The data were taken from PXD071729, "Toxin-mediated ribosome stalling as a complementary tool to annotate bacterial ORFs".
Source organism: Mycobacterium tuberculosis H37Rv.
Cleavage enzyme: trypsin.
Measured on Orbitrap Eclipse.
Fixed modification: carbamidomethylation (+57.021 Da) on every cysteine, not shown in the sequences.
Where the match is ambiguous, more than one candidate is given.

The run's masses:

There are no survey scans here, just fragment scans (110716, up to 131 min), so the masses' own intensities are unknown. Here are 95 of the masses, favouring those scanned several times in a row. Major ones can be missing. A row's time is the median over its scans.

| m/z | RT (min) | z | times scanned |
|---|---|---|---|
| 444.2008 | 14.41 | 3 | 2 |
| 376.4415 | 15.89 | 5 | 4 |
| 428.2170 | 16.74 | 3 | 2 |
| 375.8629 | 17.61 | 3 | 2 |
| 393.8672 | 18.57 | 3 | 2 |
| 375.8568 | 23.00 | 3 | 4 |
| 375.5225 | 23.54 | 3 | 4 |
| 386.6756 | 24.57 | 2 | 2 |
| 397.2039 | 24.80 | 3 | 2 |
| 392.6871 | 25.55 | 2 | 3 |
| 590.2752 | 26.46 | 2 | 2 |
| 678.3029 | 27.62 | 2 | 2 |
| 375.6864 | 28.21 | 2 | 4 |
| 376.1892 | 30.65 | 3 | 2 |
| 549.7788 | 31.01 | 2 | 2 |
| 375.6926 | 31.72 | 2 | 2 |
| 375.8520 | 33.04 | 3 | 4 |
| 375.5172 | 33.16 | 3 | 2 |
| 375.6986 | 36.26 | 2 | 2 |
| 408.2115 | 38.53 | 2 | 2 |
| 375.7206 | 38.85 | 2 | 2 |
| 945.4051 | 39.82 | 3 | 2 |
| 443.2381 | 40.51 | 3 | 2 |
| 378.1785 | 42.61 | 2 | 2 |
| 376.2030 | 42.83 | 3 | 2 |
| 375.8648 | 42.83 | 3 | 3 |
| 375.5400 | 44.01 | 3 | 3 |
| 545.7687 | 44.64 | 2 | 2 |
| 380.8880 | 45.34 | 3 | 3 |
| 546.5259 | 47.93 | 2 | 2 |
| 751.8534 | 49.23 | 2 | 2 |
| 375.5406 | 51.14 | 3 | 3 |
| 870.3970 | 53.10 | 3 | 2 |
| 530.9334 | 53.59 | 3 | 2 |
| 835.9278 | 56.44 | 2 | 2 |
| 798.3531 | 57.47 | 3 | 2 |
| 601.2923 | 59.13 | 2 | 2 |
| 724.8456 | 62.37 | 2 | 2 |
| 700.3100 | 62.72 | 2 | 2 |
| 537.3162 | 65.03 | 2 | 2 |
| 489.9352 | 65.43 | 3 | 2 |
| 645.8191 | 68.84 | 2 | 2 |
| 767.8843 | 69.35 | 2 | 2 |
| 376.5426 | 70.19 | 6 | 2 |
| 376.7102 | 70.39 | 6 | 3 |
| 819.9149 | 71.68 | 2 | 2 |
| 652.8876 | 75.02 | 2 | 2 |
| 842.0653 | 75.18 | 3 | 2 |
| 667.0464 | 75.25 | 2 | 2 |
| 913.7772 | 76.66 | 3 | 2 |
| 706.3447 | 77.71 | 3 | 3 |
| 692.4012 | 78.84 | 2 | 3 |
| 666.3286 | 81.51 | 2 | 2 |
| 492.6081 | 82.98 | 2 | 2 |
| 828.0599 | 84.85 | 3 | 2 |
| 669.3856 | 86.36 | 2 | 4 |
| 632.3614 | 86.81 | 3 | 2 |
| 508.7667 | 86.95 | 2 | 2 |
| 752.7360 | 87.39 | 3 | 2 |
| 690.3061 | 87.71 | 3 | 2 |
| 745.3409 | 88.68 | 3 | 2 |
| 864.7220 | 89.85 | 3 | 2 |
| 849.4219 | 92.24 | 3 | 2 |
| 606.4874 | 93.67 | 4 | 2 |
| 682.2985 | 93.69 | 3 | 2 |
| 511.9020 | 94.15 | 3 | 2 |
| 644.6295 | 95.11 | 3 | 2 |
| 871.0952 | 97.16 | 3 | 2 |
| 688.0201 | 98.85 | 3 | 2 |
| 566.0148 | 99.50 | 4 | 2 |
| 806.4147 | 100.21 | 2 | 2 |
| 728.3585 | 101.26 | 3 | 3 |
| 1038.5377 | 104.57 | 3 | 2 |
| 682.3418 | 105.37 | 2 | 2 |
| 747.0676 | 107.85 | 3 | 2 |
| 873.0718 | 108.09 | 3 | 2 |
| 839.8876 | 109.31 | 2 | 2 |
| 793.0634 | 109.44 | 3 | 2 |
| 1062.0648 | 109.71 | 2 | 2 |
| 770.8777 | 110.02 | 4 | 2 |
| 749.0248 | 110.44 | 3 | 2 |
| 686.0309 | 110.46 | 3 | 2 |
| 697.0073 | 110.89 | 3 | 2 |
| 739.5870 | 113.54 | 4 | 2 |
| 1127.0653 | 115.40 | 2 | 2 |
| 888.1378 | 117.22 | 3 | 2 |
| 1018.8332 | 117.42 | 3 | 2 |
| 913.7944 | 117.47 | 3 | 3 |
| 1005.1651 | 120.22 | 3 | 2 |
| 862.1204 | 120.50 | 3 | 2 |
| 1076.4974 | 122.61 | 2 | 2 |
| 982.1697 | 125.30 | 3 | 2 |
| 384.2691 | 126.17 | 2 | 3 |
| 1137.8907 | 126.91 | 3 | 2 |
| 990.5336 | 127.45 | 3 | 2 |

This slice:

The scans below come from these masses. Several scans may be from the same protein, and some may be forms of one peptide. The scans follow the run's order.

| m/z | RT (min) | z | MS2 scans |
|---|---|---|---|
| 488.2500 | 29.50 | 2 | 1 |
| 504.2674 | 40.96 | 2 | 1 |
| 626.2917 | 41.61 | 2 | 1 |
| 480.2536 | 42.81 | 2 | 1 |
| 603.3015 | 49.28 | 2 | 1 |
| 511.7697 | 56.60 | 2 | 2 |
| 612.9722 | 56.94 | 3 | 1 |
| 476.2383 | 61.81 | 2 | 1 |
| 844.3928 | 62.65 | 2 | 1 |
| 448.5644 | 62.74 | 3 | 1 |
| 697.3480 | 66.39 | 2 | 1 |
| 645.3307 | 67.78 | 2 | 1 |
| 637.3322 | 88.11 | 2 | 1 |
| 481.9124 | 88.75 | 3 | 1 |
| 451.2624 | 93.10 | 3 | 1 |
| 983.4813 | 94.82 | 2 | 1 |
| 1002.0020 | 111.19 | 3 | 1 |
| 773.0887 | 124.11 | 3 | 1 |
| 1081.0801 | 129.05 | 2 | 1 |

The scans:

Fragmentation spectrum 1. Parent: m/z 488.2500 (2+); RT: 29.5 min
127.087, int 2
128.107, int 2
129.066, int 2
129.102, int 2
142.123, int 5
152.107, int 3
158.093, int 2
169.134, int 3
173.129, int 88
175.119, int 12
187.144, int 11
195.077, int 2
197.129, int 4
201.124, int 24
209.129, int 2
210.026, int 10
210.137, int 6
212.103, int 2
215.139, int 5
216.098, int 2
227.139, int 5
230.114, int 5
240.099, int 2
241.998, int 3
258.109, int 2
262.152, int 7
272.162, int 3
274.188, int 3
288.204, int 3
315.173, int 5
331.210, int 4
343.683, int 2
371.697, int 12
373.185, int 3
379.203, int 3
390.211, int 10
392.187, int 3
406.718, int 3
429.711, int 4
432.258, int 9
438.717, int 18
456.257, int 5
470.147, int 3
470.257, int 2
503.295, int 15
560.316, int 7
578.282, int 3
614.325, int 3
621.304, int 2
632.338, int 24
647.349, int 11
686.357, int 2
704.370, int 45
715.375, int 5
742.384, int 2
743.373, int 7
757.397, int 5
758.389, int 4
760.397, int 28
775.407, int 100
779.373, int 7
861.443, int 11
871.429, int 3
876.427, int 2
First choice: VPGTAM[+15.9949]EVR - 90%
Explained peaks: y1 (175.119), y2 (274.188), y5 (621.304), y7 (779.373), y8 (876.427), y8++ (438.717), b2 (197.129), y1-NH3 (158.093), y7-CH4SO (715.375), y8-CH4SO++ (406.718), y8-H2O++ (429.711), a2 (169.134)
Further peaks fit a co-eluting peptide: SLAGSQTGVR (2+), giving b2 (201.124), b3 (272.162), y3 (331.210), y4 (432.258), y5 (560.316), y6 (647.349), y7 (704.370), y8 (775.407)

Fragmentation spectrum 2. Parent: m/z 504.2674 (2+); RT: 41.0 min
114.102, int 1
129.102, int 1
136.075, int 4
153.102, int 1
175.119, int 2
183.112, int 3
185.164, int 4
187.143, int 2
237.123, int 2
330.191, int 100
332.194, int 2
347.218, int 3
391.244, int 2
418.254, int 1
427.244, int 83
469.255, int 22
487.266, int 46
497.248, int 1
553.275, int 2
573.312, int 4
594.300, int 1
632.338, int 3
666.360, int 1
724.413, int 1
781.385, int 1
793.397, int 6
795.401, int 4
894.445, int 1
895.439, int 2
First choice: LTGYGGGINR - 90%
Explained peaks: y1 (175.119), y6 (573.312), y8 (793.397), y9 (894.445), a2 (187.143), Y immonium (136.075)

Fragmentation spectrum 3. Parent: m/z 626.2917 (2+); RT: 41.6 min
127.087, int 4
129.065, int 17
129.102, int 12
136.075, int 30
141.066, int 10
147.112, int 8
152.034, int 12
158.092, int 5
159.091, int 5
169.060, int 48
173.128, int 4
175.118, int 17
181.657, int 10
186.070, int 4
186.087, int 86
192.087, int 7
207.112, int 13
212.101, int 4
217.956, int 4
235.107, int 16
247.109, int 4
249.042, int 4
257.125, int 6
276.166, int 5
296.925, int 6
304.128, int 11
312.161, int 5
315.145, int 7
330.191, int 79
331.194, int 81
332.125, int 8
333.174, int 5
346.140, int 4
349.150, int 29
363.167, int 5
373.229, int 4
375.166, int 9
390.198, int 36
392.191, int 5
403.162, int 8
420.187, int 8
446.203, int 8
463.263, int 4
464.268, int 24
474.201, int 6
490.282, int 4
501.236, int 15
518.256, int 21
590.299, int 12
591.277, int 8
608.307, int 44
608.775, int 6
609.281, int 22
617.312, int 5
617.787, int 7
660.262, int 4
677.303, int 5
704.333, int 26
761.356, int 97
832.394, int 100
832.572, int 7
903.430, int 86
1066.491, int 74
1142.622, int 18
First choice: GQYAAGWQGGEK - 99%
Explained peaks: y1 (147.112), y3 (333.174), y4 (390.198), y5 (518.256), y6 (704.333), y7 (761.356), y8 (832.394), y9 (903.430), y10 (1066.491), b2 (186.087), b3 (349.150), b4 (420.187), y1-H2O (129.102), b2-NH3 (169.060), b3-NH3 (332.125), b4-NH3 (403.162), b5-NH3 (474.201), a2 (158.092), a4 (392.191), internal AG (129.065), internal YA-CO (207.112), internal YA (235.107), internal WQ (315.145), internal QYA (363.167), Y immonium (136.075), W immonium (159.091)

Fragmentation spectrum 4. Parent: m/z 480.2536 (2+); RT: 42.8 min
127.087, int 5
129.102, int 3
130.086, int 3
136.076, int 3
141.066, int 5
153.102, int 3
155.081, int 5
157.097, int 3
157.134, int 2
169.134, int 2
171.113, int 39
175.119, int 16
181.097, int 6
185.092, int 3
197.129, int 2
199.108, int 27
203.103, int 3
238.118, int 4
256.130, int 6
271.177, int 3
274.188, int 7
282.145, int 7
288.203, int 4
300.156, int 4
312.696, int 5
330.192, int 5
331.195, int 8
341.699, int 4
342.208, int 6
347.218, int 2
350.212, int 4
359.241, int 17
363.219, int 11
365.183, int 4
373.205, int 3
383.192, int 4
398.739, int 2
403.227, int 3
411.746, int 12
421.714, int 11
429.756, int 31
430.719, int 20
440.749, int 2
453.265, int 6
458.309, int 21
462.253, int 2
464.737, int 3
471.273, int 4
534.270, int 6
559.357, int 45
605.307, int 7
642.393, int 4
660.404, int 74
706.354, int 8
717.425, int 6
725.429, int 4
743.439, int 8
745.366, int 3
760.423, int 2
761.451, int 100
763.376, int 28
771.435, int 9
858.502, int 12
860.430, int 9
Against scan 1, the neutral mass is about 15.99 Da lighter. Recurring here: that scan's b2, y1 and y2. Moved by the same mass, divided by the ion's charge: that scan's y5 to 605.307, y7 to 763.376, y8 to 860.430, y8++ to 430.719.
First choice: VPGTAMEVR - 99%
Explained peaks: y1 (175.119), y2 (274.188), y3 (403.227), y4 (534.270), y5 (605.307), y6 (706.354), y7 (763.376), y8 (860.430), y8++ (430.719), b2 (197.129), y7-H2O (745.366), y8-H2O++ (421.714), a2 (169.134)
Further peaks fit a co-eluting peptide: TPTTTVAIR (2+), giving b2 (199.108), y2 (288.203), b3 (300.156), y3 (359.241), y4 (458.309), y5 (559.357), y6 (660.404), y7 (761.451), y8 (858.502)

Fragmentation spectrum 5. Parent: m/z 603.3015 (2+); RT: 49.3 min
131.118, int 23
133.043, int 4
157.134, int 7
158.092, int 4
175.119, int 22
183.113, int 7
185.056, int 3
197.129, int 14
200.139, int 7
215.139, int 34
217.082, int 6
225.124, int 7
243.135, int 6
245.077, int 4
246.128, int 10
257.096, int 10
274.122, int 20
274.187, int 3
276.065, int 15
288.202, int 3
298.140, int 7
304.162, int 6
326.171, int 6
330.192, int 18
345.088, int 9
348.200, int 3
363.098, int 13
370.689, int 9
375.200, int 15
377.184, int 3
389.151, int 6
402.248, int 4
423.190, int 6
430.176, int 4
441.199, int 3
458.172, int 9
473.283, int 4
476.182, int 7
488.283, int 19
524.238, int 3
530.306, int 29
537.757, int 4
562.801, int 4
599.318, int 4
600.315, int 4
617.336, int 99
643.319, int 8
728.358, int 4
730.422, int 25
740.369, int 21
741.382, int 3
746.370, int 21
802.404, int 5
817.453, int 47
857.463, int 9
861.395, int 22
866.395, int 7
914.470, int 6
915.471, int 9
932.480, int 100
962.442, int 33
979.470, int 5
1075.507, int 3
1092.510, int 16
First choice: LCDSLSGAQVR - 99%
Explained peaks: y1 (175.119), y2 (274.187), y3 (402.248), y4 (473.283), y5 (530.306), y6 (617.336), y7 (730.422), y8 (817.453), y9 (932.480), y10 (1092.510), b2 (274.122), b3 (389.151), b4 (476.182), y1-NH3 (158.092), y6-NH3 (600.315), y9-H2O (914.470), y10-H2O++ (537.757), b4-H2O (458.172), a2 (246.128), internal CD (276.065), internal CDS-H2O (345.088), internal CDS (363.098), C(cam) immonium (133.043)
Further peaks fit a co-eluting peptide: ELTDEELAER (2+), giving b2 (243.135), y2 (304.162), y3 (375.200), y4 (488.283), y6 (746.370), y7 (861.395), y8 (962.442)

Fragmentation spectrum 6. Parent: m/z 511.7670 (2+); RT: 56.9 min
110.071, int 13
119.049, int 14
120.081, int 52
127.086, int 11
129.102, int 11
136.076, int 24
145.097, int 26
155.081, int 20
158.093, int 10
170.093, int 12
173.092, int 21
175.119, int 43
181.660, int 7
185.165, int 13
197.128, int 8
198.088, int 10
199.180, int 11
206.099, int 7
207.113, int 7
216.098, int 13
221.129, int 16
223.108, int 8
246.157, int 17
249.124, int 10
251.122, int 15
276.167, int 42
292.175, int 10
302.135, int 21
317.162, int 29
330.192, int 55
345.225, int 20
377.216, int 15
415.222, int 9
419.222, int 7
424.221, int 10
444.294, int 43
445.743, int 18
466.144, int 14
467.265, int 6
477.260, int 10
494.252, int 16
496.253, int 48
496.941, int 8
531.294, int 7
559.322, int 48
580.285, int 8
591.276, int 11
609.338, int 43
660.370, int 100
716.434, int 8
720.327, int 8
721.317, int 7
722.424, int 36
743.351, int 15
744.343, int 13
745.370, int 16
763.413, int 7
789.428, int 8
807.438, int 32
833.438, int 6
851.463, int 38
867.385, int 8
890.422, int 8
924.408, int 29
First choice: GGTFTDVVAR - 99%
Explained peaks: y1 (175.119), y2 (246.157), y3 (345.225), y4 (444.294), y5 (559.322), y6 (660.370), y7 (807.438), b3 (216.098), y1-NH3 (158.093), y7-H2O (789.428), y8-H2O++ (445.743), b3-H2O (198.088), F immonium (120.081)
Further peaks fit a co-eluting peptide: TAELIGYTR (2+), giving b2 (173.092), y2 (276.167), b3 (302.135), b4 (415.222), y4 (496.253), y5 (609.338), y6 (722.424), y7 (851.463)

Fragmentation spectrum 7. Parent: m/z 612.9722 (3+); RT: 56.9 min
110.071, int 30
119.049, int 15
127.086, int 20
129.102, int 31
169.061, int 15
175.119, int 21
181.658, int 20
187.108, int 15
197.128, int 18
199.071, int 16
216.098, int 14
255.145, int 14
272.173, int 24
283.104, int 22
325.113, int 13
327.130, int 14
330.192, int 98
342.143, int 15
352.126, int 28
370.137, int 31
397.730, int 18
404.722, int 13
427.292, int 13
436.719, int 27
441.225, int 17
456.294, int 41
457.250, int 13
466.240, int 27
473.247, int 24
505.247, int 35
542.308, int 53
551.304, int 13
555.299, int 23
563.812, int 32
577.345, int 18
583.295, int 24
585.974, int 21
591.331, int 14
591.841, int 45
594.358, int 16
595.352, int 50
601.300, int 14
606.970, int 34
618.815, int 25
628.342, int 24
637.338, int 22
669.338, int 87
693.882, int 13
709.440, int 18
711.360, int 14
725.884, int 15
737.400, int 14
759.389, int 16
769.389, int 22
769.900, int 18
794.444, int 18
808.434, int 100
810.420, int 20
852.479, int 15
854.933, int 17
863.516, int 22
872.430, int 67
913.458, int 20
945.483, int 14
First choice: QGNSITAGVHPM[+15.9949]GDLAPR - 99%
Explained peaks: y1 (175.119), y2 (272.173), y4 (456.294), y6 (628.342), y8 (872.430), y8++ (436.719), y9++ (505.247), y11++ (583.295), y12++ (618.815), y13++ (669.338), y14++ (725.884), y15++ (769.389), y17++ (854.933), b6 (601.300), y2-NH3 (255.145), y8-CH4SO (808.434), y8-CH4SO++ (404.722), y9-CH4SO++ (473.247), y13-CH4SO++ (637.338), y14-CH4SO++ (693.882), y15-CH4SO++ (737.400), b2-NH3 (169.061), b3-NH3 (283.104), b4-NH3 (370.137), b9-H2O (810.420), precursor-H2O+++ (606.970), H immonium (110.071)

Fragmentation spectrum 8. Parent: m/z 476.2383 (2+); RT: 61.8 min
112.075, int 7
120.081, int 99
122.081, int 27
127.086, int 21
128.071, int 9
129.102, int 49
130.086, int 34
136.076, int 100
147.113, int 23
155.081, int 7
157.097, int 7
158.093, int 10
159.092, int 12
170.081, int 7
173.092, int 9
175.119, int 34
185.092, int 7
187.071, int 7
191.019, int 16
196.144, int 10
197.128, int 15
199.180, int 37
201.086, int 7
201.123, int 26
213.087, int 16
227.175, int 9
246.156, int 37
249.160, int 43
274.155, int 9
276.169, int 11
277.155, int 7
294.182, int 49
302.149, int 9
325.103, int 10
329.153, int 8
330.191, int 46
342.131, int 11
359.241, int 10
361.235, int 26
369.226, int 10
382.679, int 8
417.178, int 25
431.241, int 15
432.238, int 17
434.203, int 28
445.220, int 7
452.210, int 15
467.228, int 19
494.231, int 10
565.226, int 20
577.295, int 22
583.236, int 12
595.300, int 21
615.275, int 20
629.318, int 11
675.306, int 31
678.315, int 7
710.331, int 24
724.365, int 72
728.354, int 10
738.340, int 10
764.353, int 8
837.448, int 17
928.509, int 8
First choice: QLDYWAR - 99%
Explained peaks: y1 (175.119), y2 (246.156), y3 (432.238), y4 (595.300), y5 (710.331), y1-NH3 (158.093), precursor-H2O++ (467.228), Y immonium (136.076), W immonium (159.092)

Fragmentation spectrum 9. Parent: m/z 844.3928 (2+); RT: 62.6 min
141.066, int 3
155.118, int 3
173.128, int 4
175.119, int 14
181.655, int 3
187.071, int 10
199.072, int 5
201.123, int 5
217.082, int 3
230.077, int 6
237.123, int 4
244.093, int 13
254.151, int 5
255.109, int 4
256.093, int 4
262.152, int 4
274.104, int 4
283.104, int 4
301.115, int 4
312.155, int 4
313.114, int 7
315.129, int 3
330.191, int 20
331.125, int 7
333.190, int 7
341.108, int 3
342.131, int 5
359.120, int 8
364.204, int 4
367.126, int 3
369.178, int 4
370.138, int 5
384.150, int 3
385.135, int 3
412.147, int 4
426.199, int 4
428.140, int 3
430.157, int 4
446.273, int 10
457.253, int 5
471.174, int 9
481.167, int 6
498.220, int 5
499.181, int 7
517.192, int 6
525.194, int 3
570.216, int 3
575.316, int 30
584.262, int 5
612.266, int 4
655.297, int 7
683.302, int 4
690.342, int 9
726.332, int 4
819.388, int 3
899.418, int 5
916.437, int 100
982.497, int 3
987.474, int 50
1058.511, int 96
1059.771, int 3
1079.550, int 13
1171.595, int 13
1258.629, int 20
First choice: ADGGESIAAPEDELASR - 99%
Explained peaks: y1 (175.119), y2 (262.152), y3 (333.190), y4 (446.273), y5 (575.316), y6 (690.342), y7 (819.388), y8 (916.437), y9 (987.474), y10 (1058.511), y11 (1171.595), y12 (1258.629), b2 (187.071), b3 (244.093), b4 (301.115), b5 (430.157), b6 (517.192), y8-NH3 (899.418), b4-H2O (283.104), b5-H2O (412.147), b6-H2O (499.181), b7-H2O (612.266), b8-H2O (683.302), internal SI-CO (173.128), internal ES-H2O (199.072), internal SI (201.123), internal ES (217.082), internal DGG (230.077), internal GES-H2O (256.093), internal GES (274.104), internal GGES (331.125), internal PED (342.131), internal DGGE (359.120), internal AAPE (369.178), internal PEDE (471.174), internal PEDELA (655.297)

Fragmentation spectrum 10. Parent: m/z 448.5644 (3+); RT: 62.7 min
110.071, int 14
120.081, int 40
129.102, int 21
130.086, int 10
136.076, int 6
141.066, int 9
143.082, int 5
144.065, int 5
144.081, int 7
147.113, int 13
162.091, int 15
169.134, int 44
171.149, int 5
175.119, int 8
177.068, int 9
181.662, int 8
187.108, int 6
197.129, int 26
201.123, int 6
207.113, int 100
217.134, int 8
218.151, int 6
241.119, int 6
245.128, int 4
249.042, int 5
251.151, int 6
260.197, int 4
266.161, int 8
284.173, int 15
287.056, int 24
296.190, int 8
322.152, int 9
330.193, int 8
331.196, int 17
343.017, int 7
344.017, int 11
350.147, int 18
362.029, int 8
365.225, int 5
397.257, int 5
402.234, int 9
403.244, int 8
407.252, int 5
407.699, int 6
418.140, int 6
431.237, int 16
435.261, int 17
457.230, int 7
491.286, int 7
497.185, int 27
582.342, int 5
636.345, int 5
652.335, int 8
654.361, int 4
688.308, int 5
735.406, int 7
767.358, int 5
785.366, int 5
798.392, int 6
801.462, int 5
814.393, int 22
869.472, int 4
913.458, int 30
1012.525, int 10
First choice: SFPVVCEQLHK - 99%
Explained peaks: y1 (147.113), y2 (284.173), y3 (397.257), y5 (654.361), y6 (814.393), y6++ (407.699), y7 (913.458), y7++ (457.230), y8 (1012.525), b4 (431.237), y1-H2O (129.102), y1-NH3 (130.086), y2-H2O (266.161), y5-H2O (636.345), a2 (207.113), internal CEQ (418.140), H immonium (110.071), F immonium (120.081)

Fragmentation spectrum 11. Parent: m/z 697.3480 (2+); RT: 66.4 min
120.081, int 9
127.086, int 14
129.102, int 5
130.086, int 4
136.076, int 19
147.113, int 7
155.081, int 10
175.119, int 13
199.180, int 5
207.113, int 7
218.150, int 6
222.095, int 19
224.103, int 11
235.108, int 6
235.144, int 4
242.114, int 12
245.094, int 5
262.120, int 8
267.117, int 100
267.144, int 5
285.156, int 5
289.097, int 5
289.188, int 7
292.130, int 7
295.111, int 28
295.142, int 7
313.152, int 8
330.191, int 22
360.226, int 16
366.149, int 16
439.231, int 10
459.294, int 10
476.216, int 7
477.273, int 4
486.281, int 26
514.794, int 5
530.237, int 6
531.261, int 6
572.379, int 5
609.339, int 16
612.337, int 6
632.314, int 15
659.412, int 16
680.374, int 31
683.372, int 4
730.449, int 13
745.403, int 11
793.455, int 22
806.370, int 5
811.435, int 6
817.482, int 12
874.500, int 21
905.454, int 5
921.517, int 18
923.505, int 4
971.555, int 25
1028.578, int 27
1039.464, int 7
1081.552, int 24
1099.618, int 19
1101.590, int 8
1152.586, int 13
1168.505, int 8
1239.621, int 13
First choice: GPSACQIAGITYR - 99%
Explained peaks: y1 (175.119), y3 (439.231), y5 (609.339), y6 (680.374), y7 (793.455), y8 (921.517), y9 (1081.552), y10 (1152.586), y11 (1239.621), b2 (155.081), b3 (242.114), b4 (313.152), b3-H2O (224.103), b4-H2O (295.142), a2 (127.086), a4 (285.156), Y immonium (136.076)
Further peaks fit a co-eluting peptide: MYAGPGSASLVAAAK (2+), giving y1 (147.113), y2 (218.150), y3 (289.188), b2 (295.111), y4 (360.226), b3 (366.149), y5 (459.294), y6 (572.379), y7 (659.412), y8 (730.449), y9 (817.482), y10 (874.500), y11 (971.555), y12 (1028.578), y13 (1099.618)

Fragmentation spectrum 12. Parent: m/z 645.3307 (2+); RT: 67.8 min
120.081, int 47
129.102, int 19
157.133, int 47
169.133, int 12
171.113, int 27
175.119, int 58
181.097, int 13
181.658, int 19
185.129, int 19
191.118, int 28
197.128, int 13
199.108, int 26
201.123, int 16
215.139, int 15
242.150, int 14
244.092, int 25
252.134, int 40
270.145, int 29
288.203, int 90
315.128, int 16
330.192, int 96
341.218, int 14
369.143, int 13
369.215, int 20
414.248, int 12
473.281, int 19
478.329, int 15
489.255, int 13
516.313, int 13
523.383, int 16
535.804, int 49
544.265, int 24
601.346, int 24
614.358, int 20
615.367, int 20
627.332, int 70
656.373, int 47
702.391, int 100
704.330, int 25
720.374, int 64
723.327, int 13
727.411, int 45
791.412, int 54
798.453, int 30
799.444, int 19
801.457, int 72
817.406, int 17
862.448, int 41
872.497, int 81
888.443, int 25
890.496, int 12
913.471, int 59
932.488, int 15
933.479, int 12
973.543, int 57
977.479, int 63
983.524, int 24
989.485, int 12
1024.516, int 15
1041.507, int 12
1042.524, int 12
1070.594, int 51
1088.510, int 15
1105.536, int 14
First choice: ALQDAAGM[+15.9949]LDIR - 99%
Explained peaks: y1 (175.119), y2 (288.203), y4 (516.313), y6 (720.374), y7 (791.412), y8 (862.448), y9 (977.479), y10 (1105.536), b2 (185.129), y6-CH4SO (656.373), y7-CH4SO (727.411), y8-CH4SO (798.453), y9-CH4SO (913.471), y10-NH3 (1088.510), y10-H2O++ (544.265), a2 (157.133), internal QDA (315.128)
Further peaks fit a co-eluting peptide: AFPTAVTQAVQR (2+), giving y4 (473.281), y5 (601.346), y6 (702.391), y7 (801.457), y8 (872.497), y9 (973.543), y10 (1070.594)

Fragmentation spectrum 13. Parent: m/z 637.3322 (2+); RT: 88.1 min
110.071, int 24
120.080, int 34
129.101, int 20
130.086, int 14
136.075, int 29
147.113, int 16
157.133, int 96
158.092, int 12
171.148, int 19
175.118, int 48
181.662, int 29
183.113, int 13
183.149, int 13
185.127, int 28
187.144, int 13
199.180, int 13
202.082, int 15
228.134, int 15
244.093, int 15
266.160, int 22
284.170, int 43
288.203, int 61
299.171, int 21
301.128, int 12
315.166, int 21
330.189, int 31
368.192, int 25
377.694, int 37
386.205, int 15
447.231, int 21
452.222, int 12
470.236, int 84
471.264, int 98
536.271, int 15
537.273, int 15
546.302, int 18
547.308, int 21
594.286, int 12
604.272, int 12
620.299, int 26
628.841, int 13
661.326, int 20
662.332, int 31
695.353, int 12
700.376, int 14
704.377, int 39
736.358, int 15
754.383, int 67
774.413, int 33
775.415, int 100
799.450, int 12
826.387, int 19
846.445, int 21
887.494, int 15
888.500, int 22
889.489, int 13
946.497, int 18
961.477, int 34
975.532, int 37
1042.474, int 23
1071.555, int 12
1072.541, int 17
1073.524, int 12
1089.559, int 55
Relative to scan 12, this peptide measures about 16.00 Da lighter. Shared peaks include that scan's b2, y1 and y2. Shifted by that mass: scan 12's y6 to 704.377, y7 to 775.415, y8 to 846.445, y9 to 961.477.
First choice: ALQDAAGMLDIR - 99%
Explained peaks: y1 (175.118), y2 (288.203), y6 (704.377), y7 (775.415), y8 (846.445), y9 (961.477), b2 (185.127), y1-NH3 (158.092), y3-NH3 (386.205), y10-H2O++ (536.271), a2 (157.133)
Further peaks fit a co-eluting peptide: TANLHSAMFSVPADPAQR (3+), giving y4 (471.264), b5 (537.273), y7 (754.383), b8 (826.387)

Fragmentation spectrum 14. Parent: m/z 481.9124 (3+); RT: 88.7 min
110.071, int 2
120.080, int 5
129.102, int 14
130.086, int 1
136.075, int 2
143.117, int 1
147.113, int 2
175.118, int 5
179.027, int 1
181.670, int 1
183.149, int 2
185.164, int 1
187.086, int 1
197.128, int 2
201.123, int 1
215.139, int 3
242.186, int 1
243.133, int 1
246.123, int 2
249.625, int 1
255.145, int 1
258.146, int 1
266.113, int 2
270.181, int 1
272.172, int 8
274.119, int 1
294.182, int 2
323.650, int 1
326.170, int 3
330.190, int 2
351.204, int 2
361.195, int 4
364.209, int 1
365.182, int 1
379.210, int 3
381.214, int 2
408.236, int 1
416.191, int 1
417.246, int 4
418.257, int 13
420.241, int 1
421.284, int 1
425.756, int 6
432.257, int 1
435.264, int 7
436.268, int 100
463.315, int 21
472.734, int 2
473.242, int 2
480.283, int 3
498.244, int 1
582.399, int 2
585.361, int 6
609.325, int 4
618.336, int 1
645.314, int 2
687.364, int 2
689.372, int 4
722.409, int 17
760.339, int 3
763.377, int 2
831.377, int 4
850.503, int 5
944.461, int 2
First choice: ELTGVIADFHGER - 90%
Explained peaks: y1 (175.118), y4 (498.244), y4++ (249.625), y5 (645.314), y6 (760.339), y7 (831.377), y7++ (416.191), y8 (944.461), y8++ (472.734), b2 (243.133), b3-H2O (326.170), a2 (215.139), H immonium (110.071), F immonium (120.080)
Further peaks fit a co-eluting peptide: IKLEVSFK (2+), giving y1 (147.113), b2 (242.186), y2 (294.182), y3 (381.214), y4 (480.283), y5 (609.325), y6 (722.409), y7 (850.503)

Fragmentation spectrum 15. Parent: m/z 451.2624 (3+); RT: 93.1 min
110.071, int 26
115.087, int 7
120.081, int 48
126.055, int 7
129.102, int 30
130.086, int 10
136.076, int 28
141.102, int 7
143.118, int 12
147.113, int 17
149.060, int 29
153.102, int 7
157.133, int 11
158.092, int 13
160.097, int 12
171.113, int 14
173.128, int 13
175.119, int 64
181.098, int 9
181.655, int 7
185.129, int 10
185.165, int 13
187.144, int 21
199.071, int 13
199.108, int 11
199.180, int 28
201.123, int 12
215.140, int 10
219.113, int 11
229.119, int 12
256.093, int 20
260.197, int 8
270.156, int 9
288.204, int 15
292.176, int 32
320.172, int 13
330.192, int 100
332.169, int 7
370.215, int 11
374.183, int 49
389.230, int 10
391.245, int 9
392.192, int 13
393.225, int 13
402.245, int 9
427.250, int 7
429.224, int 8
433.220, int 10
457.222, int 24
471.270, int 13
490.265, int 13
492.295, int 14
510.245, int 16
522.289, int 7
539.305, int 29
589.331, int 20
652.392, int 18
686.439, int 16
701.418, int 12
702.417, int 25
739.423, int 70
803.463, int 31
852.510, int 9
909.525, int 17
First choice: LLDTGISLHNIR - 99%
Explained peaks: y1 (175.119), y2 (288.204), y3 (402.245), y4 (539.305), y4++ (270.156), y5 (652.392), y6 (739.423), y6++ (370.215), y7 (852.510), y8 (909.525), b11++ (589.331), y1-NH3 (158.092), a2 (199.180), H immonium (110.071)

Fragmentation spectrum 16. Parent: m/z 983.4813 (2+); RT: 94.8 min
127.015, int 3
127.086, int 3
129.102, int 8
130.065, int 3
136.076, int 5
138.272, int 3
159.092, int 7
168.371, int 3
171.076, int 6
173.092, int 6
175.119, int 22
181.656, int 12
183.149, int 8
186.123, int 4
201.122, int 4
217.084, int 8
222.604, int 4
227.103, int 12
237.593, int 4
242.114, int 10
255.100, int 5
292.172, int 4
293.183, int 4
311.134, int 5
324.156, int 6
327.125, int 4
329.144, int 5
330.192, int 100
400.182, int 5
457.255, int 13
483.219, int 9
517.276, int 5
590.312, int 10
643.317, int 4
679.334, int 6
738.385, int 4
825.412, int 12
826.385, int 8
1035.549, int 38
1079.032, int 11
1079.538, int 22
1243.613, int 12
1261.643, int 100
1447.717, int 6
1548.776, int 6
First choice: ATSSATWPEPISYTALDR - 90%
Explained peaks: y1 (175.119), y6 (738.385), y7 (825.412), y9 (1035.549), y11 (1261.643), y12 (1447.717), y13 (1548.776), b2 (173.092), b3-H2O (242.114), b4-H2O (329.144), b5-H2O (400.182), internal IS (201.122), internal PE (227.103), internal PEP (324.156), Y immonium (136.076), W immonium (159.092)

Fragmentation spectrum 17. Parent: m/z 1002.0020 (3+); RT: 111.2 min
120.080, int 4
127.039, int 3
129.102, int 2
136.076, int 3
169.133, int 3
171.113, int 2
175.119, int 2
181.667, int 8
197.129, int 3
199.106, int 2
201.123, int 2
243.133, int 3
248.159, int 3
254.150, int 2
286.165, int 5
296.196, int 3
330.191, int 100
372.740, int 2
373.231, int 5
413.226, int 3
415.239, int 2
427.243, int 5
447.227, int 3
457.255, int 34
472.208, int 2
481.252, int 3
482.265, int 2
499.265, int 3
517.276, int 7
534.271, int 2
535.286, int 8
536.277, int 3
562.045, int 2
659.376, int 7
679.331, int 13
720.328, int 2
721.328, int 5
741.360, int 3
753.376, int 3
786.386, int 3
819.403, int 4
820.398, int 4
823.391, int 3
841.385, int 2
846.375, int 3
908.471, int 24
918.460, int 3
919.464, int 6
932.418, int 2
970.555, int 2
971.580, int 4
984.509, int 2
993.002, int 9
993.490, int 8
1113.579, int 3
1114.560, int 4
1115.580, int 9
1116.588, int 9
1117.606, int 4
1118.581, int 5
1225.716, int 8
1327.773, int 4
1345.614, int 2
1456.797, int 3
First choice: not identified

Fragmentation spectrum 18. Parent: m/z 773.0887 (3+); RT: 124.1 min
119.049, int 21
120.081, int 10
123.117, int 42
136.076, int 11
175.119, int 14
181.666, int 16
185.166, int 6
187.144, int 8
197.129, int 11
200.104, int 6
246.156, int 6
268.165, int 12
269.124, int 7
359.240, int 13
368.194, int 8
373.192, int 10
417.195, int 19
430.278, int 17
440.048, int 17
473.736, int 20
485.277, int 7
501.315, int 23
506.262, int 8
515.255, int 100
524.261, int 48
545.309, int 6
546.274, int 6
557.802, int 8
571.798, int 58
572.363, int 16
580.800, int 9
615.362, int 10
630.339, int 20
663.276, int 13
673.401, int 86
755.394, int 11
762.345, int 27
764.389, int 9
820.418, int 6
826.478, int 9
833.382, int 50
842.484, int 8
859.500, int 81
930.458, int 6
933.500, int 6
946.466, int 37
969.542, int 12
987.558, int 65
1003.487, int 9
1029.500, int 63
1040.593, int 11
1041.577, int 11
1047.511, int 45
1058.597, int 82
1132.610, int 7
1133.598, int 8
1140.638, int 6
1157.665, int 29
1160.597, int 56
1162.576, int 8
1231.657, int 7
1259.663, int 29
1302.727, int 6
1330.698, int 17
First choice: RDFEDVALTLVAQSVTAAALAR - 99%
Explained peaks: y1 (175.119), y2 (246.156), y3 (359.240), y4 (430.278), y5 (501.315), y7 (673.401), y9 (859.500), y10 (987.558), y11 (1058.597), y12 (1157.665), b5 (663.276), b6 (762.345), b7 (833.382), b7++ (417.195), b8 (946.466), b8++ (473.736), b9 (1047.511), b9++ (524.261), b10 (1160.597), b10++ (580.800), b11 (1259.663), b11++ (630.339), b12 (1330.698), y10-H2O (969.542), y10-H2O++ (485.277), y11-H2O (1040.593), y11-NH3 (1041.577), y12-NH3 (1140.638), b9-H2O (1029.500), b9-H2O++ (515.255), b10-H2O++ (571.798), b14-H2O++ (764.389), internal AQ (200.104), F immonium (120.081)

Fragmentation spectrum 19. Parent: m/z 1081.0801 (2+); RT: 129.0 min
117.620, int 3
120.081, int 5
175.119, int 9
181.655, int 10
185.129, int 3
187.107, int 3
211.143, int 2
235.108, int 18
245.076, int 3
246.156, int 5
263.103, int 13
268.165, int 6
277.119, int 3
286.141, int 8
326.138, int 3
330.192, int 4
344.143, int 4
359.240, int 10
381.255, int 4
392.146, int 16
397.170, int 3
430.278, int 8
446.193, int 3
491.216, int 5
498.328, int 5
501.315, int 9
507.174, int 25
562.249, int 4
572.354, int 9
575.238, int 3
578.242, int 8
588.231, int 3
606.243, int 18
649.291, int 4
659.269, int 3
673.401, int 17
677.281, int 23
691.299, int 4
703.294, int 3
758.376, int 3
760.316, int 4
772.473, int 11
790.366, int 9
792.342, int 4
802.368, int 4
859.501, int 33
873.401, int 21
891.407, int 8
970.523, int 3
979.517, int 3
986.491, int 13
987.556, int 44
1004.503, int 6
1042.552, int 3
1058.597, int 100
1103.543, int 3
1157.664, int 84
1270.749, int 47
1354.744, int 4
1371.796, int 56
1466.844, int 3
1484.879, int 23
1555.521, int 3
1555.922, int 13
Against scan 18, this peptide measures about 156.10 Da lighter. Shared peaks include scan 18's y3, y4, y5, y7, y9, y10, y11 and y12. Moved by the same mass: scan 18's b5 to 507.174 (b4 here), b6 to 606.243 (b5 here), b7 to 677.281 (b6 here), b8 to 790.366 (b7 here), b9 to 891.407 (b8 here).
First choice: DFEDVALTLVAQSVTAAALAR - 99%
Explained peaks: y1 (175.119), y2 (246.156), y3 (359.240), y4 (430.278), y5 (501.315), y6 (572.354), y7 (673.401), y8 (772.473), y9 (859.501), y10 (987.556), y11 (1058.597), y12 (1157.664), y13 (1270.749), y14 (1371.796), y15 (1484.879), y16 (1555.922), b2 (263.103), b3 (392.146), b4 (507.174), b5 (606.243), b6 (677.281), b7 (790.366), b8 (891.407), b9 (1004.503), y10-NH3 (970.523), b5-H2O (588.231), b6-H2O (659.269), b8-H2O (873.401), b9-H2O (986.491), a2 (235.108), a5 (578.242), internal AL (185.129), internal SV (187.107), internal ED (245.076), internal FE (277.119), internal DVA (286.141), internal EDV (344.143), internal FEDV (491.216), F immonium (120.081)

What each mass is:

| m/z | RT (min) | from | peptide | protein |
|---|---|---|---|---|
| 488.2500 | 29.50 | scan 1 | VPGTAM[+15.9949]EVR | zwf2 |
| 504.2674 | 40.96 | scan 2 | LTGYGGGINR | ogt |
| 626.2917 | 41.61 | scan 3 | GQYAAGWQGGEK | zwf2 |
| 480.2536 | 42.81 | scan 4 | VPGTAMEVR | zwf2 |
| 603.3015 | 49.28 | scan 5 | LCDSLSGAQVR | nadB |
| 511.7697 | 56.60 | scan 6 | GGTFTDVVAR | oplA |
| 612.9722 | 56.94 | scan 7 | QGNSITAGVHPM[+15.9949]GDLAPR | nadB |
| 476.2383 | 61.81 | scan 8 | QLDYWAR | Rv1830 |
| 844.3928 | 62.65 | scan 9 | ADGGESIAAPEDELASR | Rv1830 |
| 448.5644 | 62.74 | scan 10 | SFPVVCEQLHK | zwf2 |
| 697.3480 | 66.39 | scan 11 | GPSACQIAGITYR | Rv1830 |
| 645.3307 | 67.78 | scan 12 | ALQDAAGM[+15.9949]LDIR | nadB |
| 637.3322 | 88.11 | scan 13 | ALQDAAGMLDIR | nadB |
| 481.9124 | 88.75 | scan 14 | ELTGVIADFHGER | Rv1830 |
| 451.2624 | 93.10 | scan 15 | LLDTGISLHNIR | Rv1830 |
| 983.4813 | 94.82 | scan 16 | ATSSATWPEPISYTALDR | nadB |
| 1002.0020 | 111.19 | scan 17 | not assigned | - |
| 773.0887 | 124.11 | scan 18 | RDFEDVALTLVAQSVTAAALAR | nadB |
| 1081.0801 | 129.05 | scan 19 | DFEDVALTLVAQSVTAAALAR | nadB |

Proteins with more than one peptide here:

- Scans 1, 3, 4 and 10: 3 peptides of Glucose-6-phosphate 1-dehydrogenase 2 (zwf2, P9WN73). These scans cover residues 148-158, 313-324 and 418-426 of its 514 residues.
- Scans 5, 7, 12, 13, 16, 18 and 19: 6 peptides of L-aspartate oxidase (nadB, P9WJJ9). These scans cover residues 144-155, 264-281, 407-424, 447-457 and 463-484 of its 527 residues.
- Scans 8, 9, 11, 14 and 15: 5 peptides of Uncharacterized HTH-type transcriptional regulator Rv1830 (Rv1830, P9WME5). These scans cover residues 67-86, 120-131 and 187-216 of its 225 residues.